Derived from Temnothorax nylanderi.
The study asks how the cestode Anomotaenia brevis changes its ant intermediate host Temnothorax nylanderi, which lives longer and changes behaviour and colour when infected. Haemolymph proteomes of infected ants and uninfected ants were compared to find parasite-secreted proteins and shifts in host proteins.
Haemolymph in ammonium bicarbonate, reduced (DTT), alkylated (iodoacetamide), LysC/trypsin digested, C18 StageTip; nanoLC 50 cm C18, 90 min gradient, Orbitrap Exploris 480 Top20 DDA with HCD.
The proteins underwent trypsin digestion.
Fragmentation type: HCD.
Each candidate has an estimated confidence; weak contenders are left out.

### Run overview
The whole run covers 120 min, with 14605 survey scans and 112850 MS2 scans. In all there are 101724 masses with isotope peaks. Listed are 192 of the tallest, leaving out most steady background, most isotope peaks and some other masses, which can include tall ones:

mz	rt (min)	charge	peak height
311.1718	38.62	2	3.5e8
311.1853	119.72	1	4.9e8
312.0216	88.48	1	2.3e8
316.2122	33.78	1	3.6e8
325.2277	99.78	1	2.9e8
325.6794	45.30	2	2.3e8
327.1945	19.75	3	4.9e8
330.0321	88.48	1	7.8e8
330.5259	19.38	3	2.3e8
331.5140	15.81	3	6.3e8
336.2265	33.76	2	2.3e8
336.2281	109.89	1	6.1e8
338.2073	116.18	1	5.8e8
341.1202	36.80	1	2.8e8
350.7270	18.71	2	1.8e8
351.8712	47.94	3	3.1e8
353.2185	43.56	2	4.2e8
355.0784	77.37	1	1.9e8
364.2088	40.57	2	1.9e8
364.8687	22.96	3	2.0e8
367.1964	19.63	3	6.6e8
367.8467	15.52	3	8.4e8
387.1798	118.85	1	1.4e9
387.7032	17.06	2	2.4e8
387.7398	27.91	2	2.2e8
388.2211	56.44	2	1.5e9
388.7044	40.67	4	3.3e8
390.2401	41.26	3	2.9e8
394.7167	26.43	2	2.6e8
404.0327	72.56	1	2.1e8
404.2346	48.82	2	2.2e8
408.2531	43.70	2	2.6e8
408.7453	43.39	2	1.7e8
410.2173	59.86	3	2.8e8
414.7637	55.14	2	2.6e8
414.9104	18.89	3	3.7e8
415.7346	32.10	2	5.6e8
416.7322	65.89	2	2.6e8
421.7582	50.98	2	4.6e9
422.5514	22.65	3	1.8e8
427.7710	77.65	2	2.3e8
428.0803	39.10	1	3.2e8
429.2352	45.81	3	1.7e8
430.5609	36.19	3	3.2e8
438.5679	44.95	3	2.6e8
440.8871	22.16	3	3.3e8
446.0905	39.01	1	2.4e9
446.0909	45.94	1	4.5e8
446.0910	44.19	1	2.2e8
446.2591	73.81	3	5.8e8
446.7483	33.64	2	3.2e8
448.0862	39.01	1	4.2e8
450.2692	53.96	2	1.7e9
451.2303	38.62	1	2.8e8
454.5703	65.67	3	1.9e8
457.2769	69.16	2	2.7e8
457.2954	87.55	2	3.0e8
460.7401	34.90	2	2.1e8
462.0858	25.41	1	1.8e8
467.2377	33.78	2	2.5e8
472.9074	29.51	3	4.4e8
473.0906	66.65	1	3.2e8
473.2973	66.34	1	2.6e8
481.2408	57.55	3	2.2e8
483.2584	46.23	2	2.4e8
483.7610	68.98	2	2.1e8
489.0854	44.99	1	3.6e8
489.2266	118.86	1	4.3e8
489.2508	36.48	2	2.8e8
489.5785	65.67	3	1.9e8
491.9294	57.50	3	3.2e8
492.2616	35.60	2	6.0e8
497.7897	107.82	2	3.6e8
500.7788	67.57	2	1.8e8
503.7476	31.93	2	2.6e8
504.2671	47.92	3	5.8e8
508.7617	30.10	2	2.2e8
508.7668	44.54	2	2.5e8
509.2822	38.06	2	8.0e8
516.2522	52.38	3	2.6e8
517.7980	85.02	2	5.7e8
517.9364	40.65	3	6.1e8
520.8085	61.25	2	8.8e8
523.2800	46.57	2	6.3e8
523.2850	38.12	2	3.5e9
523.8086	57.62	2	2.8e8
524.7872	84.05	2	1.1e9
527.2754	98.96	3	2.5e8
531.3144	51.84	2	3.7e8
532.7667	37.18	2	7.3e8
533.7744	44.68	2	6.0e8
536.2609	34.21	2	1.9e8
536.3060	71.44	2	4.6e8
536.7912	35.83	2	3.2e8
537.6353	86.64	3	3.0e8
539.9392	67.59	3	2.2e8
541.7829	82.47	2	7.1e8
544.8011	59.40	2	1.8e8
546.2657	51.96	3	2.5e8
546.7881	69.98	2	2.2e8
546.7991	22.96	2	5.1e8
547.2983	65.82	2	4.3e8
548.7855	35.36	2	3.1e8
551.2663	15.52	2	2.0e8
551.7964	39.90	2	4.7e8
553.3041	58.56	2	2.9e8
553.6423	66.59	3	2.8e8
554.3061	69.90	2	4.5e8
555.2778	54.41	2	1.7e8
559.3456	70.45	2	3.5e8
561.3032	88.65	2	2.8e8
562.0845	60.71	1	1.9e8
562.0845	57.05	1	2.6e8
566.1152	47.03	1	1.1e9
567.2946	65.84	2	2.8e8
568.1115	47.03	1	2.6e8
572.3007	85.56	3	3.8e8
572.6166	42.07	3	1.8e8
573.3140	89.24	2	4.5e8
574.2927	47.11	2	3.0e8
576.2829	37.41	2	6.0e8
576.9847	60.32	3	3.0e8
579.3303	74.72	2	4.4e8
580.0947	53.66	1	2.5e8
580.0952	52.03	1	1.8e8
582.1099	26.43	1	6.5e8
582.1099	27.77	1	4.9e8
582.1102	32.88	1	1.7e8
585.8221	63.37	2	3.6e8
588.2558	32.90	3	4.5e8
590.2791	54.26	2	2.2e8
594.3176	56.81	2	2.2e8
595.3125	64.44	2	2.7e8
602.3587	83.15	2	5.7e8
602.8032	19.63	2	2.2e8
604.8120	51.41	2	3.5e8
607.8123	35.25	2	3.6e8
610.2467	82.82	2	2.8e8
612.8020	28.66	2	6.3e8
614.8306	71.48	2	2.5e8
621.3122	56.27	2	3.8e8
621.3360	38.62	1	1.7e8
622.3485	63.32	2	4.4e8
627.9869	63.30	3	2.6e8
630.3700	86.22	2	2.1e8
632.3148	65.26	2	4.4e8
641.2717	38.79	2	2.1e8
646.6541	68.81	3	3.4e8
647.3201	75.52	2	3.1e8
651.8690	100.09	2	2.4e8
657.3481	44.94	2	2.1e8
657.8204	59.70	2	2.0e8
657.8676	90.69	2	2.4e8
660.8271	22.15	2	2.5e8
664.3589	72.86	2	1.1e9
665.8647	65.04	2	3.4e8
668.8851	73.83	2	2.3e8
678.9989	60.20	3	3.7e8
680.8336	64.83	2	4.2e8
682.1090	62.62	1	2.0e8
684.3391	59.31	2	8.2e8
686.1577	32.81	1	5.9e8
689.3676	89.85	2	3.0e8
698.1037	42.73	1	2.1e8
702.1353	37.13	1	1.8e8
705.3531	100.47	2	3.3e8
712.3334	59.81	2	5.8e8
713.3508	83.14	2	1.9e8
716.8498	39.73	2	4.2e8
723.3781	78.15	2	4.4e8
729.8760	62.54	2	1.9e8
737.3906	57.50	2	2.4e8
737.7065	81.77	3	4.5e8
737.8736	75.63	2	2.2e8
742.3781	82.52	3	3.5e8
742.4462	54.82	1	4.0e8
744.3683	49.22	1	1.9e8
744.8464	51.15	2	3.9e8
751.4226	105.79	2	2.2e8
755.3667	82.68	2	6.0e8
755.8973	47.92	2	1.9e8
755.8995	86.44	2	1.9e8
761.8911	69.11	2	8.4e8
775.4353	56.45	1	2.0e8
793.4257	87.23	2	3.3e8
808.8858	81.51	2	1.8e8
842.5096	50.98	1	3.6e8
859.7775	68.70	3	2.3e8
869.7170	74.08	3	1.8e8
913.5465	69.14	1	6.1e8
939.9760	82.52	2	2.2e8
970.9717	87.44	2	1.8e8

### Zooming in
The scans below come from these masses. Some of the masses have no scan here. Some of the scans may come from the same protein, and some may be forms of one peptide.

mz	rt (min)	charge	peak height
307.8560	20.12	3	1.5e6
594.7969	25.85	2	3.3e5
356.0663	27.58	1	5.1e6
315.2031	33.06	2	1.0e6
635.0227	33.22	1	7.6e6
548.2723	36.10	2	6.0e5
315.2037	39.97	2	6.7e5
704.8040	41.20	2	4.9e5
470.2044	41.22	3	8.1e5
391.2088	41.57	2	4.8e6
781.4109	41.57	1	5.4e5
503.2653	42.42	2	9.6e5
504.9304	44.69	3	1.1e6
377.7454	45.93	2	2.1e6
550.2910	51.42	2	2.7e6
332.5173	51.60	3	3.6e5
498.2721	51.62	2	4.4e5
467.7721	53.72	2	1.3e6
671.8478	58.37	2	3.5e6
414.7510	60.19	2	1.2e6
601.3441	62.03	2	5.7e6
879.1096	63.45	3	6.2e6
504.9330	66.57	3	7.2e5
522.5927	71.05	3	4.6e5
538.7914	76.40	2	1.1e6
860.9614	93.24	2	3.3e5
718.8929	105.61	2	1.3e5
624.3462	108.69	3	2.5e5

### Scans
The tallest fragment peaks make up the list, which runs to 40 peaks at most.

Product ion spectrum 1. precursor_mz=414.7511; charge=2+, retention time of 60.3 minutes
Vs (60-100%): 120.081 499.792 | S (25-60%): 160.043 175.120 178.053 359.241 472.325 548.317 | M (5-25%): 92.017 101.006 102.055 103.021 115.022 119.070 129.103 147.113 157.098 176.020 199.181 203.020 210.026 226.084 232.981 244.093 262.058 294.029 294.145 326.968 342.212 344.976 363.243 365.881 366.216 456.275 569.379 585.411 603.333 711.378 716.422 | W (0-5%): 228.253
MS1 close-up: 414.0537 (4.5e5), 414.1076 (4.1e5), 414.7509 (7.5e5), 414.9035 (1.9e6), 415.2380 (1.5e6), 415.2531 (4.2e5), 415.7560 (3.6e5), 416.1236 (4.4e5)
Identified fragments:
a1 102.06
y1 175.12
b2-18 226.08
b2 244.09
y3-17 342.21
y3 359.24
y4 472.33
y5 585.41
Sequence: ENIIALR
Conf.: very likely, 90%
From: T-complex protein 1 subunit zeta (DBV15_04468, A0A4S2KF62, Temnothorax longispinosus)

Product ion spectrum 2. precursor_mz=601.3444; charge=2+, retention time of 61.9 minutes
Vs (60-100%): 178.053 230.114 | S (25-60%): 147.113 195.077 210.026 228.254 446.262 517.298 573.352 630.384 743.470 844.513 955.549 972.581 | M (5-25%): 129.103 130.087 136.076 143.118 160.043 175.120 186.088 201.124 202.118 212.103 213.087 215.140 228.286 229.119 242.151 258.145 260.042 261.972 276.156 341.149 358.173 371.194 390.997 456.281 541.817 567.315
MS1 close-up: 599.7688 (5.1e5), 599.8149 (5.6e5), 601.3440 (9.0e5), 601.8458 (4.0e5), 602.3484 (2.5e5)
Identified fragments:
y1-18 129.10
y1-17 130.09
y1 147.11
a2 202.12
b2-18 212.10
b2-17 213.09
internal TL 215.14
b2 230.11
internal IAG 242.15
y2-18 258.15
y2 276.16
b3-17 341.15
b3 358.17
internal AGIE 371.19
y4 446.26
internal QTLI 456.28
y5 517.30
y10-18(2+) 541.82
y6 630.38
y7 743.47
y8 844.51
y9-17 955.55
y9 972.58
Sequence: TQQTLIAGIEK
Conf.: near certain, 99%
From: Thymosin beta-4 (DBV15_04961, A0A4S2KPQ8, Temnothorax longispinosus)

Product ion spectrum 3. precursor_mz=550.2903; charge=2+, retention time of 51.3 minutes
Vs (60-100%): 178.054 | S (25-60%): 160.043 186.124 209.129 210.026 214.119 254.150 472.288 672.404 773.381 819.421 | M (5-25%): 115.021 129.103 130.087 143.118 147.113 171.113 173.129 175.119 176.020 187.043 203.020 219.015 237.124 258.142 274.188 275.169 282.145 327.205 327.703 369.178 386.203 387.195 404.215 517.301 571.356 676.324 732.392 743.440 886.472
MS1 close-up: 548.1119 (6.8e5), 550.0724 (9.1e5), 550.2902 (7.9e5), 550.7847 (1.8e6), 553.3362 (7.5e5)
Identified fragments:
y1 175.12
a2 186.12
b2 214.12
y2 274.19
b3 327.21
y7(2+) 387.20
y6 676.32
y7 773.38
y8 886.47
Sequence: NVLPSAEDVR
Conf.: near certain, 99%
From: Thymosin beta-4 (DBV15_04961, A0A4S2KPQ8, Temnothorax longispinosus)

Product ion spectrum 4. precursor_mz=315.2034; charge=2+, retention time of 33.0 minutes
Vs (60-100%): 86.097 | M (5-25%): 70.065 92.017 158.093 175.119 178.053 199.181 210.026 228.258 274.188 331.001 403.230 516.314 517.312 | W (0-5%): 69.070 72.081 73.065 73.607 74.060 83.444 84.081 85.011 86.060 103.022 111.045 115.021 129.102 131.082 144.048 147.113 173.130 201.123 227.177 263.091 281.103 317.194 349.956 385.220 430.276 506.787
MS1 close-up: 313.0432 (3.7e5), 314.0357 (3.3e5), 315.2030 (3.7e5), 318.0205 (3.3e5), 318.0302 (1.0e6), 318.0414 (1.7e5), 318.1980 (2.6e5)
Identified fragments:
K-17 immonium 84.08
L/I immonium 86.10
y1-18 129.10
y1 147.11
a2 199.18
b2 227.18
y5 403.23
y6 516.31
Sequence: IIAAGGK
Conf.: likely, 70%
From: Golgin IMH1-like (LOC112458135, A0A6J1Q578, Temnothorax curvispinosus), if the peptide is right

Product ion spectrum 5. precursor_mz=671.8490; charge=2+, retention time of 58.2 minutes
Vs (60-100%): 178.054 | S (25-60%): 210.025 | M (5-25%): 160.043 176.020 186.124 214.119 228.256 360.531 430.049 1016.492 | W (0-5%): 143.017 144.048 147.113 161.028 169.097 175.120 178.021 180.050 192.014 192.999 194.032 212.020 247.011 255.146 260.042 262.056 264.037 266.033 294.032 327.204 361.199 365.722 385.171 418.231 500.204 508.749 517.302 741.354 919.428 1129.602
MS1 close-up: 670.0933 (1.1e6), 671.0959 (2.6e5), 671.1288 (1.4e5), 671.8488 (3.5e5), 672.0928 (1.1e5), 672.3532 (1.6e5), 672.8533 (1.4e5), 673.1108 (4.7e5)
Identified fragments:
y1 147.11
a2 186.12
b2 214.12
b3 327.20
internal PSAE 385.17
y4 418.23
internal PSAED 500.20
y10(2+) 508.75
y5 517.30
y10 1016.49
Sequence: NVLPSAEDVAAEK
Conf.: near certain, 99%
From: a variant or close relative of Thymosin beta-4 (DBV15_04961, A0A4S2KPQ8, Temnothorax longispinosus)

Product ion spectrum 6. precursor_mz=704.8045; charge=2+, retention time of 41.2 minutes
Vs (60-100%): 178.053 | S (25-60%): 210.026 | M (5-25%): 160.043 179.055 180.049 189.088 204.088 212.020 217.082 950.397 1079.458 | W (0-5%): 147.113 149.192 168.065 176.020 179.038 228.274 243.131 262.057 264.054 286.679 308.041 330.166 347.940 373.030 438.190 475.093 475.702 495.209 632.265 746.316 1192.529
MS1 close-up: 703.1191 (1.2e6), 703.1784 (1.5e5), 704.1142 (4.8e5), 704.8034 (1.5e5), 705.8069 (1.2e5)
Identified fragments:
y1 147.11
a2 189.09
b2 217.08
b3 330.17
y3 438.19
y8(2+) 475.70
y4 495.21
y5 632.27
y6 746.32
y8 950.40
y10 1192.53
Sequence: SELEGFNHGC[Carbamidomethyl]MK
Conf.: near certain, 99%
From: Thymosin beta-4 (DBV15_04961, A0A4S2KPQ8, Temnothorax longispinosus)

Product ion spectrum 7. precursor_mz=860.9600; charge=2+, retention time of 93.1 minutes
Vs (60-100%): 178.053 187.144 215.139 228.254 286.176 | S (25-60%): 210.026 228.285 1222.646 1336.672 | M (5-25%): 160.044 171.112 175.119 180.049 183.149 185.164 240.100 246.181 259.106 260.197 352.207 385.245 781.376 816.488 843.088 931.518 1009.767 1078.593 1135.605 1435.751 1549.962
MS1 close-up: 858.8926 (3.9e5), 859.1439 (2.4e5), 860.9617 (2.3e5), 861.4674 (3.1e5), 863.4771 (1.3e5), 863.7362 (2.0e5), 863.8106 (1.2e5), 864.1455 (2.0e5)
Identified fragments:
internal AV 171.11
a2 187.14
b2 215.14
y2 246.18
internal NSG 259.11
b3 286.18
b4 385.25
y7 816.49
y8 931.52
y9 1078.59
y10 1135.61
y11 1222.65
y12 1336.67
y13 1435.75
Sequence: TLAVNSGFDLQDTIVK
Conf.: near certain, 99%
From: T-complex protein 1 subunit zeta (DBV15_04468, A0A4S2KF62, Temnothorax longispinosus)

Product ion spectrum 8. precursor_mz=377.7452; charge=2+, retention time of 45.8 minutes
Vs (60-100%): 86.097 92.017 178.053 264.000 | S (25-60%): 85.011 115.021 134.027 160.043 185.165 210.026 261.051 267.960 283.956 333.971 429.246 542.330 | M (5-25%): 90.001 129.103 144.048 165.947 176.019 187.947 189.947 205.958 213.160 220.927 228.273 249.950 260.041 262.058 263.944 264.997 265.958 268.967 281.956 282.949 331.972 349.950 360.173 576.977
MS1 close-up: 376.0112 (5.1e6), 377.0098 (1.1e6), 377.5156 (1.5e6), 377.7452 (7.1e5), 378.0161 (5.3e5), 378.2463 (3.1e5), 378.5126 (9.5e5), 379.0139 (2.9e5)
Identified fragments:
L/I immonium 86.10
y1-18 129.10
a2 185.17
b2 213.16
y4 429.25
y5 542.33
Sequence: IVLPNAK
Conf.: very likely, 85%
From: Thymosin beta-4 (DBV15_04961, A0A4S2KPQ8, Temnothorax longispinosus)

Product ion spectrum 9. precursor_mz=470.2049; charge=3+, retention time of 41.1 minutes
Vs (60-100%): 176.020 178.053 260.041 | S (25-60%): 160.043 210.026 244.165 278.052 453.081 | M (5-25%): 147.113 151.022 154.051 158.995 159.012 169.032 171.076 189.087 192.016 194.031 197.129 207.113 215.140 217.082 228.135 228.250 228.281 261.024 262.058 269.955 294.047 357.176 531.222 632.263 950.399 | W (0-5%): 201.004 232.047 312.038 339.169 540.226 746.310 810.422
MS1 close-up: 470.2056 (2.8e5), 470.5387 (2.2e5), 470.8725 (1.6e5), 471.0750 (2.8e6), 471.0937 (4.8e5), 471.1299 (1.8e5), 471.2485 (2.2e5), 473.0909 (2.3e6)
Same neutral mass as scan 6, at another charge and at about the same time. Recurring here: scan 6's b2, y1, y5, y6 and y8.
Identified fragments:
y1 147.11
a2 189.09
b2 217.08
y9-18(2+) 531.22
y9(2+) 540.23
y5 632.26
y6 746.31
y8 950.40
Sequence: SELEGFNHGC[Carbamidomethyl]MK
Conf.: very likely, 90%
From: Thymosin beta-4 (DBV15_04961, A0A4S2KPQ8, Temnothorax longispinosus)

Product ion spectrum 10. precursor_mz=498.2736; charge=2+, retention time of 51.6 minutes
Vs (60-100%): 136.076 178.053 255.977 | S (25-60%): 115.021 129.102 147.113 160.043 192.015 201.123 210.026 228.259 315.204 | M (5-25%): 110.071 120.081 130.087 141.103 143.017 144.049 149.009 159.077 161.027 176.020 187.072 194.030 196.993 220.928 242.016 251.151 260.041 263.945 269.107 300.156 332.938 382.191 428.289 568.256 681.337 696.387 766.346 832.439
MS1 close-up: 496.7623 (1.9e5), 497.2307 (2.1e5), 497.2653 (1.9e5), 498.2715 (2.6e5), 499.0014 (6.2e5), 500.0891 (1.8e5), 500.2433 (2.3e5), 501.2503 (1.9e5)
Identified fragments:
H immonium 110.07
y1-18 129.10
y1-17 130.09
y1 147.11
a2 159.08
b2 187.07
y2-17 201.12
b3 300.16
y3 315.20
internal IMH 382.19
y4 428.29
b5 568.26
b6 681.34
y6 696.39
Sequence: DAIMHLPAK
Conf.: near certain, 99%
From: Fumarylacetoacetase (LOC112465059, A0A6J1R0Q1, Temnothorax curvispinosus)

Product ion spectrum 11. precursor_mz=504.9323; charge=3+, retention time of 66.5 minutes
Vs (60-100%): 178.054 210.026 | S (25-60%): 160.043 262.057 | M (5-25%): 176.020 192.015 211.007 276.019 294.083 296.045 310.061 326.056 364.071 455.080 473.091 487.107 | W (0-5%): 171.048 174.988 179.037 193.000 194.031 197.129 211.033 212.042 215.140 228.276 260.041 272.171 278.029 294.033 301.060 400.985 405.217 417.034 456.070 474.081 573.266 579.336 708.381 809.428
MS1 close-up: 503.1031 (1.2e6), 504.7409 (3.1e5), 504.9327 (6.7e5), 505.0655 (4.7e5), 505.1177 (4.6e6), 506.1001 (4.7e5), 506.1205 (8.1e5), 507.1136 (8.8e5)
Identified fragments:
y2 272.17
y7(2+) 405.22
b5-18 573.27
y5 579.34
y6 708.38
y7 809.43
Sequence: QADLYITEGLHPR
Conf.: very likely, 90%
From: T-complex protein 1 subunit zeta (DBV15_04468, A0A4S2KF62, Temnothorax longispinosus)

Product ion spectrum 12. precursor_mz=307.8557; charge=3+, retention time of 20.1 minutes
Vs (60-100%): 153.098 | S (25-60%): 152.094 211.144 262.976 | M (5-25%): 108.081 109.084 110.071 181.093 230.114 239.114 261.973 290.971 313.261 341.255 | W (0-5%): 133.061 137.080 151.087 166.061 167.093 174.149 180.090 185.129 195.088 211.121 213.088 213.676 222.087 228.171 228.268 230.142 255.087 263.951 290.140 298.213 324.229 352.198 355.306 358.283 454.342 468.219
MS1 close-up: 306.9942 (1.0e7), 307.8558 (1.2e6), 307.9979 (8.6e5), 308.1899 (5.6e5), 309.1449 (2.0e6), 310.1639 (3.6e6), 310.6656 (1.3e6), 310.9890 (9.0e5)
Identified fragments: none
Sequence: no reliable match

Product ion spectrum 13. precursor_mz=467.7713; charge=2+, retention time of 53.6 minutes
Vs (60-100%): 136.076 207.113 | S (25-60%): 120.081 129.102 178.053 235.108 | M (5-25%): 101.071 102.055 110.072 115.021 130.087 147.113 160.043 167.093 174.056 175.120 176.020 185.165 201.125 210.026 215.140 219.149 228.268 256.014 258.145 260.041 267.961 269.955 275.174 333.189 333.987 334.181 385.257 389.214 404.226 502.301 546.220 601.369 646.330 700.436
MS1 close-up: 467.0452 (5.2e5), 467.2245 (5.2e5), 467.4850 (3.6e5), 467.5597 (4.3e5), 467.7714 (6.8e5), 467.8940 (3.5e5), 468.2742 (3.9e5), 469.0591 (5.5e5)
Identified fragments:
Q immonium 101.07
F immonium 120.08
y1-18 129.10
y1-17 130.09
y1 147.11
a2 207.11
b2 235.11
y2-17 258.15
y2 275.17
b3 334.18
y3 389.21
y4 502.30
y5 601.37
y6 700.44
Sequence: SFVVINQK
Conf.: near certain, 99%
From: T-complex protein 1 subunit zeta (DBV15_04468, A0A4S2KF62, Temnothorax longispinosus)

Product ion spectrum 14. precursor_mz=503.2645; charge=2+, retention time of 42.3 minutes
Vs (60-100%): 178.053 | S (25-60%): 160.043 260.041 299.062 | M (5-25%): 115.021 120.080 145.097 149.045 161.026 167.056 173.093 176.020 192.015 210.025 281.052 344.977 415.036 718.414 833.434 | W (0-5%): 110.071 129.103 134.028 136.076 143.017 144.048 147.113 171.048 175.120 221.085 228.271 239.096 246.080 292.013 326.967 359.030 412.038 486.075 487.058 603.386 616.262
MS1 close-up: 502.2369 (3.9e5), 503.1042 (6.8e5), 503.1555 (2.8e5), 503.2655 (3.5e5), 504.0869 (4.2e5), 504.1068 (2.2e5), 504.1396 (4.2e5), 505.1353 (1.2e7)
Identified fragments:
a2 145.10
b2 173.09
y1 175.12
y5 603.39
y6 718.41
y7 833.43
Sequence: TADDTTLIR
Conf.: very likely, 90%
From: T-complex protein 1 subunit zeta (DBV15_04468, A0A4S2KF62, Temnothorax longispinosus)

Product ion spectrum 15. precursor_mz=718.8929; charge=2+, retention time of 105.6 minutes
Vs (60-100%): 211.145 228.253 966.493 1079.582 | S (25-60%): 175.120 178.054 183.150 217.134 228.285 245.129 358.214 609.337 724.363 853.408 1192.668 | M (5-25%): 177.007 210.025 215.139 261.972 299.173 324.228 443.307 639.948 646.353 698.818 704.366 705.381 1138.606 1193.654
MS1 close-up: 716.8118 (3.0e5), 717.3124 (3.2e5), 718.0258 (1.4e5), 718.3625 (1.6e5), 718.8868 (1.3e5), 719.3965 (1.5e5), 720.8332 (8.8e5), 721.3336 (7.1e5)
Identified fragments:
y1 175.12
internal PI-28 183.15
internal PI 211.15
a2 217.13
b2 245.13
internal PII 324.23
b3 358.21
y5 609.34
y6 724.36
y7 853.41
y8 966.49
y9 1079.58
y10 1192.67
Sequence: FPIILEDTSFVR
Conf.: near certain, 99%
From: Insulin-degrading enzyme (LOC112464681, A0A6J1R0C6, Temnothorax curvispinosus)

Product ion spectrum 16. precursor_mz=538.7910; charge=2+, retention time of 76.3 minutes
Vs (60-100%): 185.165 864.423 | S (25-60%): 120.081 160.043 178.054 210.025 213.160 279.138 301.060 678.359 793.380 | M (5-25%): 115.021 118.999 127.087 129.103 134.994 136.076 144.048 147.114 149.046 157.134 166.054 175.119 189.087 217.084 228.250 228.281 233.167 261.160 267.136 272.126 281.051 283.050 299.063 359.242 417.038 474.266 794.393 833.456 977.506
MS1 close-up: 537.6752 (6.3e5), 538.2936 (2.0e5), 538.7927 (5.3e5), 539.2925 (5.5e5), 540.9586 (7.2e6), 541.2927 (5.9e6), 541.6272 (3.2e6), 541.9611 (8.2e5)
Identified fragments:
F immonium 120.08
y1 175.12
a2 185.17
b2 213.16
y3 359.24
y4 474.27
y6 678.36
y7 793.38
y8 864.42
y9 977.51
Sequence: VLADGFDLAR
Conf.: near certain, 99%
From: T-complex protein 1 subunit zeta (DBV15_04468, A0A4S2KF62, Temnothorax longispinosus)

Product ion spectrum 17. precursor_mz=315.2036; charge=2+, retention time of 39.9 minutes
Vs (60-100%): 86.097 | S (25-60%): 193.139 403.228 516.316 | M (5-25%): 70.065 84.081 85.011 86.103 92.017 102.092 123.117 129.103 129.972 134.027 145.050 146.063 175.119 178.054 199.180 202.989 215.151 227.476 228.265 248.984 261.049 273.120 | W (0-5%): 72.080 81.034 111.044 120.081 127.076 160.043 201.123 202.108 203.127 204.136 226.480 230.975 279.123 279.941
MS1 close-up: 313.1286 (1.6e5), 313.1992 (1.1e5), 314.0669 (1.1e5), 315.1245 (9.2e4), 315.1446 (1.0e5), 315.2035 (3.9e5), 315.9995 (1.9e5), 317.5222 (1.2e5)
Identified fragments:
K-17 immonium 84.08
L/I immonium 86.10
y1-18 129.10
a2 199.18
y2 204.14
y5 403.23
y6 516.32
Sequence: IIAAGGK
Conf.: very likely, 85%
From: Golgin IMH1-like (LOC112458135, A0A6J1Q578, Temnothorax curvispinosus)

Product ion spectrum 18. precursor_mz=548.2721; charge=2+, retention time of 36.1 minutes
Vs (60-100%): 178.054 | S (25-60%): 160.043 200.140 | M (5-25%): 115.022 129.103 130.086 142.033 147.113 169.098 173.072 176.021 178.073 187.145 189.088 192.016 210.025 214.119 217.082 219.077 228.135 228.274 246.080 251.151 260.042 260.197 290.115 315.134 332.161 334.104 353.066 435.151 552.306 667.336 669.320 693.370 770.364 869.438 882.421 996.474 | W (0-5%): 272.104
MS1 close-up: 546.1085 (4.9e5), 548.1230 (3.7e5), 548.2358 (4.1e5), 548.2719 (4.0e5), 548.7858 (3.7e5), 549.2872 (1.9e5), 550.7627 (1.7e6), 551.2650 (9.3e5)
Identified fragments:
y1-18 129.10
y1-17 130.09
y1 147.11
b2 214.12
y2 260.20
y4 552.31
y5 667.34
y7 882.42
y8 996.47
Sequence: VNSQDYELK
Conf.: very likely, 90%
From: GTP-binding protein Rheb homolog (LOC112466989, A0A6J1R800, Temnothorax curvispinosus)

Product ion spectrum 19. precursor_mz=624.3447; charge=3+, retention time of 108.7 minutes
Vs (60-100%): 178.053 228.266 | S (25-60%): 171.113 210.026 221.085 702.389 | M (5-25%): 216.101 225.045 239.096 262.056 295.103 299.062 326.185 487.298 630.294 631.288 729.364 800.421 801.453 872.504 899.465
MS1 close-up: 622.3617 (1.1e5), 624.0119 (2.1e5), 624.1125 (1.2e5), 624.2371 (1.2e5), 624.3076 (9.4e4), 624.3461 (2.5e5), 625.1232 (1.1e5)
Identified fragments:
b2 171.11
y4 487.30
y6 702.39
y7 801.45
y8 872.50
b10 899.47
Sequence: AVVPGAGAFEVAVSQALQR picked at isotope +1
Conf.: very likely, 90%
From: T-complex protein 1 subunit zeta (DBV15_04468, A0A4S2KF62, Temnothorax longispinosus)

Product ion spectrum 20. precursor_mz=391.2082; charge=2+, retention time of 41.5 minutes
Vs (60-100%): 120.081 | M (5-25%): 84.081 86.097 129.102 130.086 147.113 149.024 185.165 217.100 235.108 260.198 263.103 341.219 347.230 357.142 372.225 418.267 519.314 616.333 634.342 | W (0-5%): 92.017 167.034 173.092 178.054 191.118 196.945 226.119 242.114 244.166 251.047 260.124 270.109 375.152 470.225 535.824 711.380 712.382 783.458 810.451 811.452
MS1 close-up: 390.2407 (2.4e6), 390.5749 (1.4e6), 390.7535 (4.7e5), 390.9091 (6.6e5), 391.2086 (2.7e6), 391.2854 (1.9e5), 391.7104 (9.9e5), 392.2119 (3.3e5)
Identified fragments:
K-17 immonium 84.08
L/I immonium 86.10
F immonium 120.08
y1-18 129.10
y1-17 130.09
y1 147.11
internal TA 173.09
a2 235.11
internal TAS-18 242.11
internal TAS 260.12
y2 260.20
b2 263.10
y3 347.23
internal DTAS 375.15
y4 418.27
y5 519.31
y6-18 616.33
y6 634.34
Sequence: FDTASLK
Conf.: near certain, 99%
From: Thymosin beta-4 (DBV15_04961, A0A4S2KPQ8, Temnothorax longispinosus)

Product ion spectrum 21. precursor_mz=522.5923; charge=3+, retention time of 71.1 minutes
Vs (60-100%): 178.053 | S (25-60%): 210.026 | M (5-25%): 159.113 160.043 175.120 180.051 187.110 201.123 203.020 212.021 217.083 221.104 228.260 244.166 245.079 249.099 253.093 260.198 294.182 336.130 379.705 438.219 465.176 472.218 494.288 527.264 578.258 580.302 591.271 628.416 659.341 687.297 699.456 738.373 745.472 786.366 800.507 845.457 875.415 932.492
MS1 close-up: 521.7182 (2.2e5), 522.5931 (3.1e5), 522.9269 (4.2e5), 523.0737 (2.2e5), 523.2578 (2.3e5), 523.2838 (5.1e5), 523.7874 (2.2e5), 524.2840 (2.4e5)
Identified fragments:
a2 221.10
b2 249.10
y2 294.18
b3 336.13
y7(2+) 438.22
b4 465.18
b8(2+) 472.22
b5 578.26
y11(2+) 659.34
y6 738.37
Sequence: [Gln->pyro-Glu]-QHSELIHDVETFK
Conf.: near certain, 99%
From: Thymosin beta-4 (DBV15_04961, A0A4S2KPQ8, Temnothorax longispinosus)

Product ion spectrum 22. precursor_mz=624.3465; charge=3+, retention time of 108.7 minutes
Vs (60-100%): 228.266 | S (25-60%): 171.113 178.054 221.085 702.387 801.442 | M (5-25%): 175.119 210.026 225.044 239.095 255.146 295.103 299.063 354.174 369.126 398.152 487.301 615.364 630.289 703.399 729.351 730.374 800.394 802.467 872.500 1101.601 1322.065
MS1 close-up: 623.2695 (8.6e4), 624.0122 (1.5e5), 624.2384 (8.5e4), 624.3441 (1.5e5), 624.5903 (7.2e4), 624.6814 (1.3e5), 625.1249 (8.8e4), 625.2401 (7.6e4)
Identified fragments:
b2 171.11
y1 175.12
y4 487.30
y5 615.36
y6 702.39
y8 872.50
Sequence: AVVPGAGAFEVAVSQALQR picked at isotope +1
Conf.: very likely, 90%
From: T-complex protein 1 subunit zeta (DBV15_04468, A0A4S2KF62, Temnothorax longispinosus)

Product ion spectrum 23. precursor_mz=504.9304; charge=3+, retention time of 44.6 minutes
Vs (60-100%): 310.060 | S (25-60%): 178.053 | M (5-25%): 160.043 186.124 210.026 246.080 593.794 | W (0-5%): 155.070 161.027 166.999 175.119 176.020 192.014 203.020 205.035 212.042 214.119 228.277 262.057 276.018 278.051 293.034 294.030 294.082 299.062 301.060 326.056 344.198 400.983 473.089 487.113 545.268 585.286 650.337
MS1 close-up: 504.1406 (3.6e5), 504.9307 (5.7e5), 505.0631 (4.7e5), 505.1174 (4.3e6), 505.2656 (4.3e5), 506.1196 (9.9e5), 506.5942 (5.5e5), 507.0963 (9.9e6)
Relative to scan 3, the neutral mass is about 413.20 Da heavier. Recurring here: scan 3's b2 and y1. Moved by the same mass, divided by the ion's charge: scan 3's y7(2+) to 593.79 (y10(2+) here).
Identified fragments:
y1 175.12
a2 186.12
b2 214.12
y5(2+) 344.20
y9(2+) 545.27
y10-17(2+) 585.29
y10(2+) 593.79
y11(2+) 650.34
Sequence: NVLPSAEDVRQER
Conf.: very likely, 90%
From: Thymosin beta-4 (DBV15_04961, A0A4S2KPQ8, Temnothorax longispinosus)

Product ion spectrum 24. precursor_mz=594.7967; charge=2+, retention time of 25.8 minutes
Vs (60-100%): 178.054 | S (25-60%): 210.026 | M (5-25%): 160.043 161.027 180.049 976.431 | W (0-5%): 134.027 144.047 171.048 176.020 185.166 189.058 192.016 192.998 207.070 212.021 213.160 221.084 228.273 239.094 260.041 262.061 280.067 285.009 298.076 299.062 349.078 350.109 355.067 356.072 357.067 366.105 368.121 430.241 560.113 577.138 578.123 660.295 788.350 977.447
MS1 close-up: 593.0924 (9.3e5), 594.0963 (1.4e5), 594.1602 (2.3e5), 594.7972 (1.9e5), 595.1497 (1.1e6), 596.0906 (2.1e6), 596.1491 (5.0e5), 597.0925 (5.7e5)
Identified fragments:
a2 185.17
b2 213.16
y4 430.24
y6 660.30
y7 788.35
y9 976.43
Sequence: IVSTQDDTPGR
Conf.: very likely, 90%
From: 4-coumarate--CoA ligase 1-like (LOC112463216, A0A6J1QWF5, Temnothorax curvispinosus)

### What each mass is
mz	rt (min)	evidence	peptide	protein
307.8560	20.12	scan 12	no label	-
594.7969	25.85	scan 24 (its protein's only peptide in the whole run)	IVSTQDDTPGR	4-coumarate--CoA ligase 1-like (A0A6J1QWF5) (rests on one peptide)
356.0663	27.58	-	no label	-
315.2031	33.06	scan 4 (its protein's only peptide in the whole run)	IIAAGGK (uncertain)	Golgin IMH1-like (A0A6J1Q578), if the peptide is right (rests on one peptide)
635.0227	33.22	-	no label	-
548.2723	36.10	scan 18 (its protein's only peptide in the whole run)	VNSQDYELK	GTP-binding protein Rheb homolog (A0A6J1R800) (rests on one peptide)
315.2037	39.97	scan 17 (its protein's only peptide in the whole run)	IIAAGGK	Golgin IMH1-like (A0A6J1Q578) (rests on one peptide)
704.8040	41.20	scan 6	SELEGFNHGC[Carbamidomethyl]MK	Thymosin beta-4 (A0A4S2KPQ8)
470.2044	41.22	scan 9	SELEGFNHGC[Carbamidomethyl]MK	Thymosin beta-4 (A0A4S2KPQ8)
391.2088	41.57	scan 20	FDTASLK	Thymosin beta-4 (A0A4S2KPQ8)
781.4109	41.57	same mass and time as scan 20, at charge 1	FDTASLK	Thymosin beta-4 (A0A4S2KPQ8)
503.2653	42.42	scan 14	TADDTTLIR	T-complex protein 1 subunit zeta (A0A4S2KF62)
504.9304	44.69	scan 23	NVLPSAEDVRQER	Thymosin beta-4 (A0A4S2KPQ8)
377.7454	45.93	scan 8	IVLPNAK	Thymosin beta-4 (A0A4S2KPQ8)
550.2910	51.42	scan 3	NVLPSAEDVR	Thymosin beta-4 (A0A4S2KPQ8)
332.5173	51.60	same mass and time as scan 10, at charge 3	DAIMHLPAK	Fumarylacetoacetase (A0A6J1R0Q1)
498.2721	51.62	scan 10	DAIMHLPAK	Fumarylacetoacetase (A0A6J1R0Q1)
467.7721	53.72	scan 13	SFVVINQK	T-complex protein 1 subunit zeta (A0A4S2KF62)
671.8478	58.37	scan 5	NVLPSAEDVAAEK	a variant or close relative of Thymosin beta-4 (A0A4S2KPQ8)
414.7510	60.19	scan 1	ENIIALR	T-complex protein 1 subunit zeta (A0A4S2KF62)
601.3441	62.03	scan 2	TQQTLIAGIEK	Thymosin beta-4 (A0A4S2KPQ8)
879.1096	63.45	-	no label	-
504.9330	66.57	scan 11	QADLYITEGLHPR	T-complex protein 1 subunit zeta (A0A4S2KF62)
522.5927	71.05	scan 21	[Gln->pyro-Glu]-QHSELIHDVETFK	Thymosin beta-4 (A0A4S2KPQ8)
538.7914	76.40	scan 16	VLADGFDLAR	T-complex protein 1 subunit zeta (A0A4S2KF62)
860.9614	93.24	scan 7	TLAVNSGFDLQDTIVK	T-complex protein 1 subunit zeta (A0A4S2KF62)
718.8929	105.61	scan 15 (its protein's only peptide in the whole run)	FPIILEDTSFVR	Insulin-degrading enzyme (A0A6J1R0C6) (rests on one peptide)
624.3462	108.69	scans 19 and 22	AVVPGAGAFEVAVSQALQR picked at isotope +1	T-complex protein 1 subunit zeta (A0A4S2KF62)

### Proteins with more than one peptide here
- Scans 1, 7, 11, 13, 14, 16, 19 and 22: 7 peptides of T-complex protein 1 subunit zeta (DBV15_04468, A0A4S2KF62, Temnothorax longispinosus). These scans cover residues 105-127, 200-208, 288-295, 308-314, 406-424 and 450-465 of its 531 residues.
- Scans 2, 3, 5, 6, 8, 9, 20, 21 and 23: 8 peptides of Thymosin beta-4 (DBV15_04961, A0A4S2KPQ8, Temnothorax longispinosus) or of its close relatives.